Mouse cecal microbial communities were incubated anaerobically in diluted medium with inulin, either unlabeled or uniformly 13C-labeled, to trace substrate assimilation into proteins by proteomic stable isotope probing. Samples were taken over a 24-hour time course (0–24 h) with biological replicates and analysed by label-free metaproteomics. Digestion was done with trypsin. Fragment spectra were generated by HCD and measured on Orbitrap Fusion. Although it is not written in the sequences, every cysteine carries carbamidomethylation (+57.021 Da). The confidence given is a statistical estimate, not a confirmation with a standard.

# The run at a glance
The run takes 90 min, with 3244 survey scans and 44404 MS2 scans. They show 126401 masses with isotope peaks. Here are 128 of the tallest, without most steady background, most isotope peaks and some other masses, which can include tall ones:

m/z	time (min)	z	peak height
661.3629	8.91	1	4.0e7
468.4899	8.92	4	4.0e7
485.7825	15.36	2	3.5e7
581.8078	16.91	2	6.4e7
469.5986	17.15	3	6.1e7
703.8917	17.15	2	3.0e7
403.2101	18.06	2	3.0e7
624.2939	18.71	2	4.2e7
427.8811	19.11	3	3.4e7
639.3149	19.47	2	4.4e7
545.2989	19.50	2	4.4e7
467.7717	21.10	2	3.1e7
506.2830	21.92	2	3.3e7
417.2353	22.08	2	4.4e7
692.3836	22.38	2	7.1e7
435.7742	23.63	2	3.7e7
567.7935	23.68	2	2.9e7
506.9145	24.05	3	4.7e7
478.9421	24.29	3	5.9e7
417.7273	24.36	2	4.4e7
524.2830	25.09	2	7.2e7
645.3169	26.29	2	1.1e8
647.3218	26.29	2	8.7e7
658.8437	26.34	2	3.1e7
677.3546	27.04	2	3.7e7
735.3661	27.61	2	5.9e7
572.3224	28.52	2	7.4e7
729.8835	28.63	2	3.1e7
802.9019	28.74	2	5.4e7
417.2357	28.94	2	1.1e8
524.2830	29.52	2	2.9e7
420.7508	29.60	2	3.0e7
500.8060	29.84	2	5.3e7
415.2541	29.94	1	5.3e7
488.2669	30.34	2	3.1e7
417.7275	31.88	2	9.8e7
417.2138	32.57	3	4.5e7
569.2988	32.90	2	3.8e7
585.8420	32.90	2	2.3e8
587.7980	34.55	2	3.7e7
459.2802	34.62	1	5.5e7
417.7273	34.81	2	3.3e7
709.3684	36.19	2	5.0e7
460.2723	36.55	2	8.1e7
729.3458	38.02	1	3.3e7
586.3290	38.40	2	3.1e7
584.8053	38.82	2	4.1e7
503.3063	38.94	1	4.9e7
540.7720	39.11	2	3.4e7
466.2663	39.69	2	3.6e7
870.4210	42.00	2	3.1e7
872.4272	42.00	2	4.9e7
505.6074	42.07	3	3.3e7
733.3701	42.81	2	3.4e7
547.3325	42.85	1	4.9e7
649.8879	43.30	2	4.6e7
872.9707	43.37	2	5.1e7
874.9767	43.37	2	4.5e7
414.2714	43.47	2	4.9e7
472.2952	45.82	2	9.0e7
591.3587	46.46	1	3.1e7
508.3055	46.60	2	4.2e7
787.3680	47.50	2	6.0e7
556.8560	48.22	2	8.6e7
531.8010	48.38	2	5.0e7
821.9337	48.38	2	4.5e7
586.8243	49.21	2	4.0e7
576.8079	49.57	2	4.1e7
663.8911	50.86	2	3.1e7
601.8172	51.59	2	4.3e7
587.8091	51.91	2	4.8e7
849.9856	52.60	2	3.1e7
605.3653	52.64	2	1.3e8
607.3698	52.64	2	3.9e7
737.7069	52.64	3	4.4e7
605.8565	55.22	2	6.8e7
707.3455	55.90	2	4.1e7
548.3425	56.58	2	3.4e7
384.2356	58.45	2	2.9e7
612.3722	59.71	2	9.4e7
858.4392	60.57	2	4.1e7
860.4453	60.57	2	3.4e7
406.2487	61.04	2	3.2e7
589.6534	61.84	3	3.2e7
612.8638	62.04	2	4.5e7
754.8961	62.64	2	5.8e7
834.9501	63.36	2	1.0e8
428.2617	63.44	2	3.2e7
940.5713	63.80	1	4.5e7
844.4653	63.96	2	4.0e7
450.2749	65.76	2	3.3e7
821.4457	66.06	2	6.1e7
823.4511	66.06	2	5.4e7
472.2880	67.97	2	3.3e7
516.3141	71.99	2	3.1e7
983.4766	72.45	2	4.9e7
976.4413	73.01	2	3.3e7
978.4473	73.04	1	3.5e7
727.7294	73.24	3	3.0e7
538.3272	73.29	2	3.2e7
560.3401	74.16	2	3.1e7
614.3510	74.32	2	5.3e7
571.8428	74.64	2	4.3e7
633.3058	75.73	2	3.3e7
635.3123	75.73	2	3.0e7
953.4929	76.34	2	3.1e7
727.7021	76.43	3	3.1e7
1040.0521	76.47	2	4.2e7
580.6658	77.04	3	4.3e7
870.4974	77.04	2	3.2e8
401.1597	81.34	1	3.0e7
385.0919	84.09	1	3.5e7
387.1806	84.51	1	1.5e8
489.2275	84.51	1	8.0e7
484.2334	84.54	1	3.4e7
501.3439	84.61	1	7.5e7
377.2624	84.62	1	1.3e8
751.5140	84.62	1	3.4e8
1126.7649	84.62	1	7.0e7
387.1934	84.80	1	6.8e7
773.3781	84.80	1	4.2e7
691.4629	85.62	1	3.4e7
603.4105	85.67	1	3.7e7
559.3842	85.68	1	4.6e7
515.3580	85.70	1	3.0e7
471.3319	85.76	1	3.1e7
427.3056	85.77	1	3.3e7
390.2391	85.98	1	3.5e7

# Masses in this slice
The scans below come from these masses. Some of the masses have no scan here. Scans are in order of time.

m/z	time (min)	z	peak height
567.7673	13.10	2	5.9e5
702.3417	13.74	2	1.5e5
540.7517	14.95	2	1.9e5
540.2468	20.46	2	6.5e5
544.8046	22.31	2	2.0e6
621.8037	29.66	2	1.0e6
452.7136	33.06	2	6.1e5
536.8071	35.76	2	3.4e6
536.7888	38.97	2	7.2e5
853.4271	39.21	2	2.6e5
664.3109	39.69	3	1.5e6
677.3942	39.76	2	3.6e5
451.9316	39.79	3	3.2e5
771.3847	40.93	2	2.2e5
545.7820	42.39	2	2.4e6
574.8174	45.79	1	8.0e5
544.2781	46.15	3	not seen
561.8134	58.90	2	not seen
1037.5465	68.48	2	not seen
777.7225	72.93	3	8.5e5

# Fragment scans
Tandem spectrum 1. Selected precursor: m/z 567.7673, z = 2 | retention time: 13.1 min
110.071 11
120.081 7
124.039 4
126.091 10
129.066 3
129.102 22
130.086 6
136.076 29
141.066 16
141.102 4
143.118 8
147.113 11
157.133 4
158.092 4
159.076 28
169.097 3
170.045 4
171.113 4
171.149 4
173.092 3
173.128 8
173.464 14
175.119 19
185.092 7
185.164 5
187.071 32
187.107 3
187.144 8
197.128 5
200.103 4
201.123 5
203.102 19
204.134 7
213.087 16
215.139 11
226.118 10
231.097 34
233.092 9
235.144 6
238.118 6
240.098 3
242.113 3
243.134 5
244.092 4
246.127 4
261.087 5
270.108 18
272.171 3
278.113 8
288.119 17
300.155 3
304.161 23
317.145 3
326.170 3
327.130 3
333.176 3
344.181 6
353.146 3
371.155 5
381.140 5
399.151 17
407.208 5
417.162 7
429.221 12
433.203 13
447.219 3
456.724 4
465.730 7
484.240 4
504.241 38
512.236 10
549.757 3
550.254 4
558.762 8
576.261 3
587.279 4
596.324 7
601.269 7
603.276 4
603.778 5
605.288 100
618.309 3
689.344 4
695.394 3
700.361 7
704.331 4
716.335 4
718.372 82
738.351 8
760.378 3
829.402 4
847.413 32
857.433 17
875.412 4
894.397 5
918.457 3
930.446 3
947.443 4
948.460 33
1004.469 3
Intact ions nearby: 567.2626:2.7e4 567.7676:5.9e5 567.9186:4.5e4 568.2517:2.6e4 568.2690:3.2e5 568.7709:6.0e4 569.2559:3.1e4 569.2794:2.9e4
Peptide candidates:
* GETELTAEER (99%)
Assignments:
158.09  y1-NH3
159.08  a2
173.09  TA internal
175.12  y1
187.07  b2
187.14  LT-CO internal
197.13  LT-H2O internal
203.10  ET-CO internal
213.09  ET-H2O internal
215.14  LT internal
231.10  ET internal
243.13  EL internal
270.11  b3-H2O
288.12  b3
304.16  y2
326.17  TEL-H2O internal
344.18  TEL internal
399.15  b4-H2O
417.16  b4
433.20  y3
465.73  y8-H2O++
504.24  y4
512.24  b5-H2O
558.76  precursor-H2O++
587.28  y5-H2O
605.29  y5
700.36  y6-H2O
718.37  y6
829.40  y7-H2O
847.41  y7
930.45  y8-H2O
948.46  y8
Probable second peptide in the scan: FNEAVENDAK (2+, m/z 568.76): y1 147.11, y3 333.18, y4 447.22, y5 576.26, y8 875.41

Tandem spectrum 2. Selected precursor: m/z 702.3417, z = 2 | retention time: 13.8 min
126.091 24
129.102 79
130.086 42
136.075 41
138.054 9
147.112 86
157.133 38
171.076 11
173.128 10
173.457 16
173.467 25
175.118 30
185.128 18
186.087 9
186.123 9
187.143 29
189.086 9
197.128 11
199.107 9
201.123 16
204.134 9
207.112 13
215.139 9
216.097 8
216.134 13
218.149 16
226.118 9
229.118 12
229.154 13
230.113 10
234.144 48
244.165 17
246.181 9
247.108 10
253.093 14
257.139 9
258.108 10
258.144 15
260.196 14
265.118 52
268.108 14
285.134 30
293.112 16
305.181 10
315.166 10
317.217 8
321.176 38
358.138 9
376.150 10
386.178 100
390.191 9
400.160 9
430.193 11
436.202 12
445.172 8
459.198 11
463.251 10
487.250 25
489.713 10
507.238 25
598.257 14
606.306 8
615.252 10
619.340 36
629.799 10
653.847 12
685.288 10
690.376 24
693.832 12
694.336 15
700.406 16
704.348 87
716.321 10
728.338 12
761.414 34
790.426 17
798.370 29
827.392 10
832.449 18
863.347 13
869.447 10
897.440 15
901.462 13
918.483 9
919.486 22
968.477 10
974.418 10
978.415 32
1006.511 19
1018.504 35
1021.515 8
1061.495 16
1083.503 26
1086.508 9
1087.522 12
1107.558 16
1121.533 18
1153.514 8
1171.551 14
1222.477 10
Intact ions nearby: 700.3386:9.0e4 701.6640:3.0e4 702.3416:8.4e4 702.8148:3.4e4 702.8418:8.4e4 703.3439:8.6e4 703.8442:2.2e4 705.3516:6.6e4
Peptide candidates:
* RGGDPDSLVADSSK (99%)
Assignments:
129.10  y1-H2O
130.09  y1-NH3
147.11  y1
216.13  y2-H2O
234.14  y2
321.18  y3
386.18  b4
436.20  y4
507.24  y5
598.26  b6
606.31  y6
685.29  b7
693.83  precursor-NH3++
694.34  precursor-NH3++ iso1
798.37  b8
869.45  a9
897.44  b9
968.48  b10
1018.50  y10
1083.50  b11
1153.51  b12-NH3

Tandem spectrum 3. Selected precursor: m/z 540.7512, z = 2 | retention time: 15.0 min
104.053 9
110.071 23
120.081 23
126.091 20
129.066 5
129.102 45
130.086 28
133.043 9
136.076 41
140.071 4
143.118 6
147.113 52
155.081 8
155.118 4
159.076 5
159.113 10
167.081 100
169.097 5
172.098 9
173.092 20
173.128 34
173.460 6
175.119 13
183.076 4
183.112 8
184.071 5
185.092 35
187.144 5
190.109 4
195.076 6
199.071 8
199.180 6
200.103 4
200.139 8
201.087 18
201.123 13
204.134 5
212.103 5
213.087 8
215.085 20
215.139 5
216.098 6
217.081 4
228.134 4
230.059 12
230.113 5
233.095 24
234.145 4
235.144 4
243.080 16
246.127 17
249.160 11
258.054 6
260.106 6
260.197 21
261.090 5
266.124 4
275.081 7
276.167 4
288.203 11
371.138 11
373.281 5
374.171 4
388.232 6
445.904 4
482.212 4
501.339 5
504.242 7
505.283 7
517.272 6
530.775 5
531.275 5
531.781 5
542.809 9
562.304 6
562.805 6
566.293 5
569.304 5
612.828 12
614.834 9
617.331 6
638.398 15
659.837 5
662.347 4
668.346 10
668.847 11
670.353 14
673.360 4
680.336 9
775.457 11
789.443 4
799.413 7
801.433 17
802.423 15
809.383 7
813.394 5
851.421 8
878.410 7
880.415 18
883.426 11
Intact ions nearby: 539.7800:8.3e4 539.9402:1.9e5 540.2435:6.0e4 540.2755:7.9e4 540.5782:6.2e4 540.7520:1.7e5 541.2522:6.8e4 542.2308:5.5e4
Peptide candidates:
* AEAEYNDLR (85%)
Assignments:
136.08  Y immonium
173.09  a2
175.12  y1
183.08  b2-H2O
201.09  b2
288.20  y2
517.27  y4
680.34  y5
809.38  y6
880.42  y7

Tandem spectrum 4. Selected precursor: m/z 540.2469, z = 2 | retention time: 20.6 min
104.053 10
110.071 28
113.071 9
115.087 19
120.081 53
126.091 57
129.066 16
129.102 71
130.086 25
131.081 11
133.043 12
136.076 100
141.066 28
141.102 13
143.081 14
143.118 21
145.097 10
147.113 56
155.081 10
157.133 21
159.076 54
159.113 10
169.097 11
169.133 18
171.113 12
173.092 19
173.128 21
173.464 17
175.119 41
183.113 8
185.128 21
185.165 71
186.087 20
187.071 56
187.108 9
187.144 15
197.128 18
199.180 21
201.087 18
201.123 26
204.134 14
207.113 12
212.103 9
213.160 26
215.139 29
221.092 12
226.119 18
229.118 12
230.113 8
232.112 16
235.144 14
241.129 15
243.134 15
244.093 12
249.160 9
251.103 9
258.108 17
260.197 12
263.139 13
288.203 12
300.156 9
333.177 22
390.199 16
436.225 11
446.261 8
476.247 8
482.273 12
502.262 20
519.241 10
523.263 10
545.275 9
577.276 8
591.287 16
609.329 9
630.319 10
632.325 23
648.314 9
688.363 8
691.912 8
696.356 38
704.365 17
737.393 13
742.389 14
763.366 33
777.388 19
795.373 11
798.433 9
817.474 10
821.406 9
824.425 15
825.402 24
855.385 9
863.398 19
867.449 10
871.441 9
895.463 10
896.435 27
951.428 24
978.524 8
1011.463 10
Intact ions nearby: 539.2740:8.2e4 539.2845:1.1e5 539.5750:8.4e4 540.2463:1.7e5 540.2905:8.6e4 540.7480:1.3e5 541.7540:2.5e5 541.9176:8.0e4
Peptide candidates:
* GAGMMLEGADK (90%)
Assignments:
104.05  M immonium
129.07  b2
129.10  y1-H2O
130.09  y1-NH3
147.11  y1
186.09  b3
333.18  y3
390.20  y4
519.24  y5
632.33  y6
763.37  y7
951.43  y9

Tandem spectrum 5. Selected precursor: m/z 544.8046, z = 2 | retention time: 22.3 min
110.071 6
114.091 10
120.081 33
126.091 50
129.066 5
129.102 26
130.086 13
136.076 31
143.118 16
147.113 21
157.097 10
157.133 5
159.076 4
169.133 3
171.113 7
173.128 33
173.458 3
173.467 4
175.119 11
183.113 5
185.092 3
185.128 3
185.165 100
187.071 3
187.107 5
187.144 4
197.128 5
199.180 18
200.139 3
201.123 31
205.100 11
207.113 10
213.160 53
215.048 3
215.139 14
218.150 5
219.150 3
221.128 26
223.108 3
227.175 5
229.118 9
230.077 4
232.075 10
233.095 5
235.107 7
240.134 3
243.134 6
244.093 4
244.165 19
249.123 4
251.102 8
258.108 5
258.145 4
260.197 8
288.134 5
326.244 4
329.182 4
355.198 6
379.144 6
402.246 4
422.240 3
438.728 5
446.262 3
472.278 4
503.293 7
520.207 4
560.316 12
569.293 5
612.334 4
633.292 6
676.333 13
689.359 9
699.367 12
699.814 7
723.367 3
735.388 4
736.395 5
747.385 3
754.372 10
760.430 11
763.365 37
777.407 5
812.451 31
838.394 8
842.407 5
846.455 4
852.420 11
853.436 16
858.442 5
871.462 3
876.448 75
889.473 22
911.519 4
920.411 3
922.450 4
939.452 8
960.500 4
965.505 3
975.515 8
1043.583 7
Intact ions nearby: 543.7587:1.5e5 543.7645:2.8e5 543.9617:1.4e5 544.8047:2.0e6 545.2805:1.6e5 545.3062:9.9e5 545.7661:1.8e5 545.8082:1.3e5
Peptide candidates:
* IVLSGM[Oxidation]VEPK (99%)
Assignments:
129.10  y1-H2O
130.09  y1-NH3
147.11  y1
185.17  a2
213.16  b2
240.13  LSG-H2O internal
244.17  y2
258.15  LSG internal
326.24  b3
355.20  y3-H2O
438.73  y8++
472.28  y4
612.33  y6-CH4SO
676.33  y6
699.37  y7-CH4SO
763.37  y7
812.45  y8-CH4SO
858.44  y8-H2O
876.45  y8
911.52  y9-CH4SO
975.52  y9

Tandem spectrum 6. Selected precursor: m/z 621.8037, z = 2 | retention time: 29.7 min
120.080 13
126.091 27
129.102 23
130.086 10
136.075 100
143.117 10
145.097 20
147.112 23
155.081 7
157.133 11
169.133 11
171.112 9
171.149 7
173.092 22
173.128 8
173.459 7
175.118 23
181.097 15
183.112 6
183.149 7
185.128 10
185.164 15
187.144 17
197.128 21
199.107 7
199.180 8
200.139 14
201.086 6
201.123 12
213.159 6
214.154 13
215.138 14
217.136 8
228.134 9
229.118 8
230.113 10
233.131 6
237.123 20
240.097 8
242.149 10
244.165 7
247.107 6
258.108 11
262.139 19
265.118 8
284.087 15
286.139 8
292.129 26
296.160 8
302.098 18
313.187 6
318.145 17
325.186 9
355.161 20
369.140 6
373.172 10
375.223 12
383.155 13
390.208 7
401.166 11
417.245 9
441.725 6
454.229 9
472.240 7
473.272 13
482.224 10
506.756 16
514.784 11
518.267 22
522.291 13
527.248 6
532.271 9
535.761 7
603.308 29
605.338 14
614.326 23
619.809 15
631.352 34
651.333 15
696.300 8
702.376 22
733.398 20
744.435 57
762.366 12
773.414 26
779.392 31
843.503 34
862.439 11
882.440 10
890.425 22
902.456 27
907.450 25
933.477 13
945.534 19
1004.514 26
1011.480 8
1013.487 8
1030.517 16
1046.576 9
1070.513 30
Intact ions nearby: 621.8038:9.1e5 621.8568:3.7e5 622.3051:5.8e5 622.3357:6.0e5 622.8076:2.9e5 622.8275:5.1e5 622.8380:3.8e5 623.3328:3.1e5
Peptide candidates:
* ATYQQEFLDK (99%)
Assignments:
120.08  F immonium
129.10  y1-H2O
130.09  y1-NH3
136.08  Y immonium
145.10  a2
147.11  y1
155.08  b2-H2O
173.09  b2
262.14  y2
318.15  b3-H2O
375.22  y3
454.23  y7++
522.29  y4
527.25  y8-NH3++
535.76  y8++
651.33  y5
762.37  y6-NH3
779.39  y6
890.43  y7-NH3
907.45  y7
1070.51  y8

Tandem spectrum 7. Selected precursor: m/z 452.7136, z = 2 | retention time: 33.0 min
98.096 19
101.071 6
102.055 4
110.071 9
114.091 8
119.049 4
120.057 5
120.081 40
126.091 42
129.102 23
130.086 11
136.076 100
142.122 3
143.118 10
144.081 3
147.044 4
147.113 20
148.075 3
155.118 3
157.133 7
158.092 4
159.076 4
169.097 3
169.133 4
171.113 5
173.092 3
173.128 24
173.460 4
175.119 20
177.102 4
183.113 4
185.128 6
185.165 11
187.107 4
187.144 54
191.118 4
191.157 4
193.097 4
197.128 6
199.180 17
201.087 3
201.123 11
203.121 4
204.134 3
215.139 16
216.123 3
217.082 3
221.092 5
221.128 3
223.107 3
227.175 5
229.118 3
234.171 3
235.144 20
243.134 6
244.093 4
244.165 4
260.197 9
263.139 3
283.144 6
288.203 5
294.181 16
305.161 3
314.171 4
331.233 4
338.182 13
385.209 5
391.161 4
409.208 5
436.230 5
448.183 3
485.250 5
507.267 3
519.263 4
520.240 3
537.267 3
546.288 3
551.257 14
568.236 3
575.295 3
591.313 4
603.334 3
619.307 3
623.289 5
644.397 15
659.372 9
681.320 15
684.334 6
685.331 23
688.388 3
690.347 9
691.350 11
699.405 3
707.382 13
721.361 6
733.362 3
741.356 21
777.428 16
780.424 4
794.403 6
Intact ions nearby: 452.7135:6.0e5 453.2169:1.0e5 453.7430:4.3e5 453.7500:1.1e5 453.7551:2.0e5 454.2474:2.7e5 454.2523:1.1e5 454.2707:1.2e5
Peptide candidates:
* YGFQDFK (95%)
Assignments:
101.07  Q immonium
120.08  F immonium
129.10  y1-H2O
130.09  y1-NH3
136.08  Y immonium
147.11  y1
193.10  a2
221.09  b2
294.18  y2
391.16  FQD internal
409.21  y3
448.18  GFQD internal
520.24  y4-NH3
537.27  y4
684.33  y5
741.36  y6

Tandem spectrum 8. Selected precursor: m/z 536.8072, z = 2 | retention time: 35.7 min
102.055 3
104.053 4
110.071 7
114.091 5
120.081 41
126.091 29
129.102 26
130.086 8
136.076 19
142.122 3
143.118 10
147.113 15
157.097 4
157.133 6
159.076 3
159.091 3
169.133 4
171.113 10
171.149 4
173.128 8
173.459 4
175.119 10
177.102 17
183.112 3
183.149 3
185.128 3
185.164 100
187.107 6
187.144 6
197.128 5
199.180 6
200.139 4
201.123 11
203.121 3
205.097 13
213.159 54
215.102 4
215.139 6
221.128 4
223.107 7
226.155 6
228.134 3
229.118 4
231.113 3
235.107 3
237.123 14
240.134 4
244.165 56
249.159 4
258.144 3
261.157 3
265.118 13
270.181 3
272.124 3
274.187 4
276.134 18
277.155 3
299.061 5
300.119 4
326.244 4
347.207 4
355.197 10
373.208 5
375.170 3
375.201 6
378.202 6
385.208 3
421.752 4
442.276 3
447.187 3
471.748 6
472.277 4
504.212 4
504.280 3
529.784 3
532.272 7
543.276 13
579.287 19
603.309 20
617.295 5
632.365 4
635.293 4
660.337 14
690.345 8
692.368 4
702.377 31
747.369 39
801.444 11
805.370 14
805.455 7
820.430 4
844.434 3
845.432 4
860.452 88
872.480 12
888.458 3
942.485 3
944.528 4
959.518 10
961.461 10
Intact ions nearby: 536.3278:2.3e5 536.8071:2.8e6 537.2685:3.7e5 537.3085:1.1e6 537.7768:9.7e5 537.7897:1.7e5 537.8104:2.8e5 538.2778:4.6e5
Relative to scan 5, the neutral mass is about 15.99 Da lighter. Recurring here: that scan's b2, b3, y1, y2 and y4. Moved by the same mass: that scan's y6 to 660.34, y7 to 747.37, y8 to 860.45, y9 to 959.52.
Peptide candidates:
* IVLSGMVEPK (99%)
Assignments:
102.06  E immonium
104.05  M immonium
129.10  y1-H2O
130.09  y1-NH3
147.11  y1
173.13  LS-CO internal
183.11  LS-H2O internal
185.16  a2
201.12  LS internal
213.16  b2
226.16  y2-H2O
229.12  VE internal
240.13  LSG-H2O internal
244.17  y2
258.14  LSG internal
326.24  b3
355.20  y3-H2O
373.21  y3
375.17  SGMV internal
471.75  y9-NH3++
472.28  y4
660.34  y6
747.37  y7
860.45  y8
959.52  y9

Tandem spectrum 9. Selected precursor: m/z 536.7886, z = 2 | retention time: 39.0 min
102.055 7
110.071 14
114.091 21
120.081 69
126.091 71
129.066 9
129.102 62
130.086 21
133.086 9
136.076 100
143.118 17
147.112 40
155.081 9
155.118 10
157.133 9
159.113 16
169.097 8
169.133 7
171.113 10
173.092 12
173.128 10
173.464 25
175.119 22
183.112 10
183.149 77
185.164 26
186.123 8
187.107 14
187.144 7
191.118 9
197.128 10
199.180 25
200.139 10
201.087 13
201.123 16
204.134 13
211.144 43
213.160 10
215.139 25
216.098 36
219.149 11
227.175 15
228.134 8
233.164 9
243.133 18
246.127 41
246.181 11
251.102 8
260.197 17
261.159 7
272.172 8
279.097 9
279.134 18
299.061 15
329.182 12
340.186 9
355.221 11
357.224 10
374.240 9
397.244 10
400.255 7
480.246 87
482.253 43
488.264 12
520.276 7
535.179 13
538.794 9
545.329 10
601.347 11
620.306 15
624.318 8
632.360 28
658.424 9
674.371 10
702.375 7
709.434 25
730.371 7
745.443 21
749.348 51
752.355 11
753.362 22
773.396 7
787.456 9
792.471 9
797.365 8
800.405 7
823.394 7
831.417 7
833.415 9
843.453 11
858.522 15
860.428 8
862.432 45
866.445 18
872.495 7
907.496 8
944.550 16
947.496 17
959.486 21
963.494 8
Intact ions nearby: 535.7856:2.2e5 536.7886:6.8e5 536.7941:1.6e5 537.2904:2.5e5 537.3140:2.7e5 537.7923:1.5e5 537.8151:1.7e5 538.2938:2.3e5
Peptide candidates:
* LPIEMDNIK (99%)
Assignments:
102.06  E immonium
129.10  y1-H2O
130.09  y1-NH3
147.11  y1
183.15  a2
211.14  b2
260.20  y2
340.19  PIE internal
374.24  y3
480.25  y8++
620.31  y5
749.35  y6
862.43  y7
959.49  y8
Probable second peptide in the scan: TNLLTEAALK (2+, m/z 537.31): b2 216.10, b3 329.18, y6 632.36, y7 745.44, y8 858.52

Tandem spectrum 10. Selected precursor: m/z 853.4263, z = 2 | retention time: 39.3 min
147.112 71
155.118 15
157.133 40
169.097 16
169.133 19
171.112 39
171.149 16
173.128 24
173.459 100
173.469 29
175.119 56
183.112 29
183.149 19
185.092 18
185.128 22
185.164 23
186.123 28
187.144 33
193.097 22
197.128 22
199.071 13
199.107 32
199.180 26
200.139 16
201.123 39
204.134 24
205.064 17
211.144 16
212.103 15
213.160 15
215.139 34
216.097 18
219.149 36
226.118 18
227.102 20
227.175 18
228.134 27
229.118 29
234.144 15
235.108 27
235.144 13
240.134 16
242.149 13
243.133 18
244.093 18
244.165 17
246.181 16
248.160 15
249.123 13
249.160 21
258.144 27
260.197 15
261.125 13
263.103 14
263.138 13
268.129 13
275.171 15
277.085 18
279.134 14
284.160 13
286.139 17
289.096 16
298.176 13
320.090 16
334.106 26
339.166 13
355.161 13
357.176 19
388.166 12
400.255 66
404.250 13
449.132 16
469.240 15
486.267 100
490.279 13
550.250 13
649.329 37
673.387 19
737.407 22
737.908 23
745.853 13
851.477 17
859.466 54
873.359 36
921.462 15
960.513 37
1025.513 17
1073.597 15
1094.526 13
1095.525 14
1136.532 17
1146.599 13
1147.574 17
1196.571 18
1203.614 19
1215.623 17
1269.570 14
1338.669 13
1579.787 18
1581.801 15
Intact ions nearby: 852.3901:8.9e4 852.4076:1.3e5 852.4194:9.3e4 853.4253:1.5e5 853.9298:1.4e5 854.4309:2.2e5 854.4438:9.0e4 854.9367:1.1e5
Peptide candidates:
* AIDGM[Oxidation]EITPIYPNQK (99%)
Assignments:
147.11  y1
157.13  a2
185.13  b2
258.14  y2-NH3
275.17  y2
286.14  IDG internal
320.09  DGM[Oxidation] internal
334.11  GM[Oxidation]E internal
339.17  b4-H2O
357.18  b4
449.13  DGM[Oxidation]E internal
469.24  y4-NH3
486.27  y4
649.33  y5
859.47  y7
960.51  y8
1073.60  y9

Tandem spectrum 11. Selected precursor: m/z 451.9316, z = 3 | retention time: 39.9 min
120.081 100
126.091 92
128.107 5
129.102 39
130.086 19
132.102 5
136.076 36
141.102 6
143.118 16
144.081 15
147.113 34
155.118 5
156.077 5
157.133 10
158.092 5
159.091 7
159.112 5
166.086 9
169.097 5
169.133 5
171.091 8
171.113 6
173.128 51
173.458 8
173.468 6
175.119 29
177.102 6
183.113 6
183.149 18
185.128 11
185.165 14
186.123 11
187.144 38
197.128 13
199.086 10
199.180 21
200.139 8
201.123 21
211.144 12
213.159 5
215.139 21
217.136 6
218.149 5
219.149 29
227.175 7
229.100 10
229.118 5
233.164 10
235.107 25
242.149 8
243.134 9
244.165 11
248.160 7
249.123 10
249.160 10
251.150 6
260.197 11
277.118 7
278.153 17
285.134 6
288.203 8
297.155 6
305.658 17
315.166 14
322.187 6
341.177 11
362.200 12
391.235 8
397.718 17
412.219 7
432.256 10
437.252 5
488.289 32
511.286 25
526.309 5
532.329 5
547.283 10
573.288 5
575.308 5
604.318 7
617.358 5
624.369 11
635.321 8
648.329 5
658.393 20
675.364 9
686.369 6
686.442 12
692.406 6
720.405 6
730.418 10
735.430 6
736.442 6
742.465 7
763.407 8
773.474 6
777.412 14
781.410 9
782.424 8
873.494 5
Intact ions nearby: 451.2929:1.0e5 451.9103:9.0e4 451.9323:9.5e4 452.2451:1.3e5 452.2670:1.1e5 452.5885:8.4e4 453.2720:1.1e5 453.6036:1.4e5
Peptide candidates:
* KADPVILEPIMK (85%)
* KADPVLLEPIMK (5%)
Assignments, assuming the first:
129.10  y1-H2O
130.09  y1-NH3
147.11  y1
183.11  b2-NH3
200.14  b2
278.15  y2
297.16  b3-H2O
315.17  b3
391.24  y3
412.22  b4
488.29  y4
511.29  b5
624.37  b6
730.42  y6

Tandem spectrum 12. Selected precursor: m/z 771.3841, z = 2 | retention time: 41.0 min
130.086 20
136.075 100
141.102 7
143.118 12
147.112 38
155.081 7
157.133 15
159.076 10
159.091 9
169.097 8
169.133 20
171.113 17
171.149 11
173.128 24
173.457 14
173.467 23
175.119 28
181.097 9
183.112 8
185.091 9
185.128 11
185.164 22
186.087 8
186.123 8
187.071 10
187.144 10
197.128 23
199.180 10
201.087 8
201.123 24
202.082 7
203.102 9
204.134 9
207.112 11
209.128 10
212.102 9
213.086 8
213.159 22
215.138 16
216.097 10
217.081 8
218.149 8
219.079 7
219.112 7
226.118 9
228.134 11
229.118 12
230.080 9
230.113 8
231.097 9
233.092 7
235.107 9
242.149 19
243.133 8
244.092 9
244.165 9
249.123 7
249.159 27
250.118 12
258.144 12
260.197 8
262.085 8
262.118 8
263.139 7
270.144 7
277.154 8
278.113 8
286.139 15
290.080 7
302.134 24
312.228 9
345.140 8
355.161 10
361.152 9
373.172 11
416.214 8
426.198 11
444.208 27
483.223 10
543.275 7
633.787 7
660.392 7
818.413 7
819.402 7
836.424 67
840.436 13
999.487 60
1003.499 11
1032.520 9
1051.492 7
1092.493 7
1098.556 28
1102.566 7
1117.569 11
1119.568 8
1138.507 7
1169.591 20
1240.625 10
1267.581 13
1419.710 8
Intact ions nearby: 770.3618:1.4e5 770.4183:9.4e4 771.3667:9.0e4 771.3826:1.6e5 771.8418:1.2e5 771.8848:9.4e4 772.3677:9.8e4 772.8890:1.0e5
Peptide candidates:
* SDVAAVYPSIYNSR (50%)
* SDVAAVYPSLYNSR (50%)
Assignments, assuming the first:
136.08  Y immonium
175.12  y1
242.15  VAA internal
286.14  DVA internal
302.13  b3
355.16  b4-H2O
373.17  b4
416.21  a5
426.20  b5-H2O
444.21  b5
543.28  b6
818.41  y7-H2O
819.40  y7-NH3
836.42  y7
999.49  y8
1003.50  b10
1098.56  y9
1169.59  y10
1240.63  y11

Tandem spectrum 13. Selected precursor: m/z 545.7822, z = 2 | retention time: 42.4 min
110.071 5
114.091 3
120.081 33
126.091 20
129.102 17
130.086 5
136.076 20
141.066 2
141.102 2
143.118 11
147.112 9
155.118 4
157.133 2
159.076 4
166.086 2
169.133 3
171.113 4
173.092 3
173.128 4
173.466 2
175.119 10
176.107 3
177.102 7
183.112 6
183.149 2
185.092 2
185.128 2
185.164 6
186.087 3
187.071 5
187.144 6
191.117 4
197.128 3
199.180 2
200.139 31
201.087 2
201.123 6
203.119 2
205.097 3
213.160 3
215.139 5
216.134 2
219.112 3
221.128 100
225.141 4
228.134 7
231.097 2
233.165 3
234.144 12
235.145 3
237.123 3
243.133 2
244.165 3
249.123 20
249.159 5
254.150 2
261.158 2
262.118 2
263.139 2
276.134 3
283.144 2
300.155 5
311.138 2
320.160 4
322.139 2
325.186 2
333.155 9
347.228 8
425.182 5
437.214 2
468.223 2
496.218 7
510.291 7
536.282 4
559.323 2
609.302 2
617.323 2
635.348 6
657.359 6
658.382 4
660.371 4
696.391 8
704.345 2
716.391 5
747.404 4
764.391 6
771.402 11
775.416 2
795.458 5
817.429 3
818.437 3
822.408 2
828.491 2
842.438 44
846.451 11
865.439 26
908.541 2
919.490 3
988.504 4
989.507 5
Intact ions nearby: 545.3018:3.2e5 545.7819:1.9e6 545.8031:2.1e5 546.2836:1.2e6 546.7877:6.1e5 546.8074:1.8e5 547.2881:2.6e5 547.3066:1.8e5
Peptide candidates:
* TFANFYISK (99%)
Assignments:
120.08  F immonium
129.10  y1-H2O
130.09  y1-NH3
136.08  Y immonium
147.11  y1
173.13  IS-CO internal
183.11  IS-H2O internal
186.09  AN internal
191.12  FA-CO internal
201.12  IS internal
216.13  y2-H2O
219.11  FA internal
221.13  a2
234.14  y2
249.12  b2
262.12  NF internal
283.14  FY-CO internal
311.14  FY internal
320.16  b3
333.16  FAN internal
347.23  y3
425.18  NFY internal
496.22  ANFY internal
510.29  y4
657.36  y5
771.40  y6
842.44  y7
989.51  y8

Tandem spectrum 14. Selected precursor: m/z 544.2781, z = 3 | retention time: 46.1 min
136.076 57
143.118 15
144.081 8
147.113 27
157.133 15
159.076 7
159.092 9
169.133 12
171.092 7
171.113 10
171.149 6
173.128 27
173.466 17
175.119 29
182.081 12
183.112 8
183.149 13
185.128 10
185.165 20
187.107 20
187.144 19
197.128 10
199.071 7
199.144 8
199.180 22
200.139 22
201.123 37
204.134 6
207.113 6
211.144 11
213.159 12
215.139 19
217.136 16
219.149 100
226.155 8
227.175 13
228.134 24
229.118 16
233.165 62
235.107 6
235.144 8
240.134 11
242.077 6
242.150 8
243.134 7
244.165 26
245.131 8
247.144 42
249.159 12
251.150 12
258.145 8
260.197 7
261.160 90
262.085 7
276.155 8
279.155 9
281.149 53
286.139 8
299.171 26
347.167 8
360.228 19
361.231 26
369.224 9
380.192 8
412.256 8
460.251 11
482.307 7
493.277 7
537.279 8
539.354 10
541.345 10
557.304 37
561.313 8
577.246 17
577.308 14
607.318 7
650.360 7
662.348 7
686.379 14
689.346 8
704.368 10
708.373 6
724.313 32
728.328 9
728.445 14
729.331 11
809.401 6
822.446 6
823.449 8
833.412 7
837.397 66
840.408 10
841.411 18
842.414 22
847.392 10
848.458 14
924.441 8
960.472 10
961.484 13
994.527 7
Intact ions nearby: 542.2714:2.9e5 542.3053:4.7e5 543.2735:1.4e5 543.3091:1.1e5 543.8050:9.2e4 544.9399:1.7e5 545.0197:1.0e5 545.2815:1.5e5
Peptide candidates:
* HIELNTSEFPLGDR selected as M+3 (90%)
Assignments:
175.12  y1
247.14  b4++
251.15  b2
279.16  y5++
347.17  y3
380.19  b3
460.25  y4
493.28  b4
557.30  y5
607.32  b5
704.37  y6
708.37  b6
833.41  y7
924.44  b8

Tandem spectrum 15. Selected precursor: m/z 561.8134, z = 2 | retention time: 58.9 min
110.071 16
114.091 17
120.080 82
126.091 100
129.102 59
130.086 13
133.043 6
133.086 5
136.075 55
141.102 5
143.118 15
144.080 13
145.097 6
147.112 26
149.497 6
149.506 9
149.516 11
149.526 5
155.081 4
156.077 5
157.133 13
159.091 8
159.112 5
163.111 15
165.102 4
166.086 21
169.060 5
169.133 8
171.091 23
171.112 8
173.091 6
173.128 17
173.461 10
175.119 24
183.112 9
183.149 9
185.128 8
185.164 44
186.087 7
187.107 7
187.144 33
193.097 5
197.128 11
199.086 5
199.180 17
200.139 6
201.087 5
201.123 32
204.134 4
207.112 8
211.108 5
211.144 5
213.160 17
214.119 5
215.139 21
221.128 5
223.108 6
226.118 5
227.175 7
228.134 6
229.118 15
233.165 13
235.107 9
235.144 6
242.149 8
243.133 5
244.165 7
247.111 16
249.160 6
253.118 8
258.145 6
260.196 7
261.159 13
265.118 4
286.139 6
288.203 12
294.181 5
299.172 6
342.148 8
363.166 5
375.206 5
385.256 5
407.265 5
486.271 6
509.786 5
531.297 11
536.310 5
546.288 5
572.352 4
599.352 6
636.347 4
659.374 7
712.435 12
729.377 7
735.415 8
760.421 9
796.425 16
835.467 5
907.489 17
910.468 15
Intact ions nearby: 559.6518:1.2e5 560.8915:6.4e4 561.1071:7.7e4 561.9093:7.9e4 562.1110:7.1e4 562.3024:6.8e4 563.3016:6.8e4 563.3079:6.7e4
Peptide candidates: none found

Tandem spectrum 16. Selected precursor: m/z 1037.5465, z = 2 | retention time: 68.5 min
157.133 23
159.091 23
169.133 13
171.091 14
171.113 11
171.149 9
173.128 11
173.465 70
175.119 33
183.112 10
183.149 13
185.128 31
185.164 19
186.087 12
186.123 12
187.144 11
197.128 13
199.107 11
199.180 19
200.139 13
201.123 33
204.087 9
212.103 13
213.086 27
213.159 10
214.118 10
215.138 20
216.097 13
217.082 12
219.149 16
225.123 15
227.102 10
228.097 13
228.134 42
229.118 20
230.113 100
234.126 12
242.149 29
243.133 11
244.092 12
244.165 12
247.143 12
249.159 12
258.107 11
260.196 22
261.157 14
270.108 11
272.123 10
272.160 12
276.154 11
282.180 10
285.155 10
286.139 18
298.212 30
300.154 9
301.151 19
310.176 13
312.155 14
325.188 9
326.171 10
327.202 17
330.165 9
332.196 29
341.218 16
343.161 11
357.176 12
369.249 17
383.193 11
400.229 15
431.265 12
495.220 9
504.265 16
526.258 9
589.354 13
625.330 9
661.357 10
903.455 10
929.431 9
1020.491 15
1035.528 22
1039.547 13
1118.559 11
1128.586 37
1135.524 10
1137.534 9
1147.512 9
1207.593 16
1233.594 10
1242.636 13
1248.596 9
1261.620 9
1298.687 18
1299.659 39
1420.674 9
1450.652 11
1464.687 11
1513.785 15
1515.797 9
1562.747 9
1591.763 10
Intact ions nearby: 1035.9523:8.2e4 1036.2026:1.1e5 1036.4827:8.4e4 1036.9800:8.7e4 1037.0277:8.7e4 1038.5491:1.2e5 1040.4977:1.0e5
Peptide candidates:
* ALLALNEEDQDTAVSEIIK selected as M+2 (45%)
Assignments:
157.13  a2
185.13  b2
260.20  y2
298.21  b3
369.25  b4
589.35  y5

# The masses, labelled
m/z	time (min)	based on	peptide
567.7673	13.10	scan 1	GETELTAEER
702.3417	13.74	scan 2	RGGDPDSLVADSSK
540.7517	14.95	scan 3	AEAEYNDLR
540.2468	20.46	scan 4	GAGMMLEGADK
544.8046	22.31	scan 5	IVLSGM[Oxidation]VEPK
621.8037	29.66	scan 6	ATYQQEFLDK
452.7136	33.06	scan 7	YGFQDFK
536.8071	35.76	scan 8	IVLSGMVEPK
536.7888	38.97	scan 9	LPIEMDNIK
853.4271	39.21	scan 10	AIDGM[Oxidation]EITPIYPNQK
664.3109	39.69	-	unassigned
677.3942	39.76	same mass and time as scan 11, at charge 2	KADPVILEPIMK
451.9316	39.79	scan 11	KADPVILEPIMK
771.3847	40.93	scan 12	SDVAAVYPSIYNSR (I or L uncertain)
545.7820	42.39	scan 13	TFANFYISK
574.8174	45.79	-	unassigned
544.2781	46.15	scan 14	HIELNTSEFPLGDR selected as M+3
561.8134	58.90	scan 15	unassigned
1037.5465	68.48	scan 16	ALLALNEEDQDTAVSEIIK selected as M+2 (only a guess)
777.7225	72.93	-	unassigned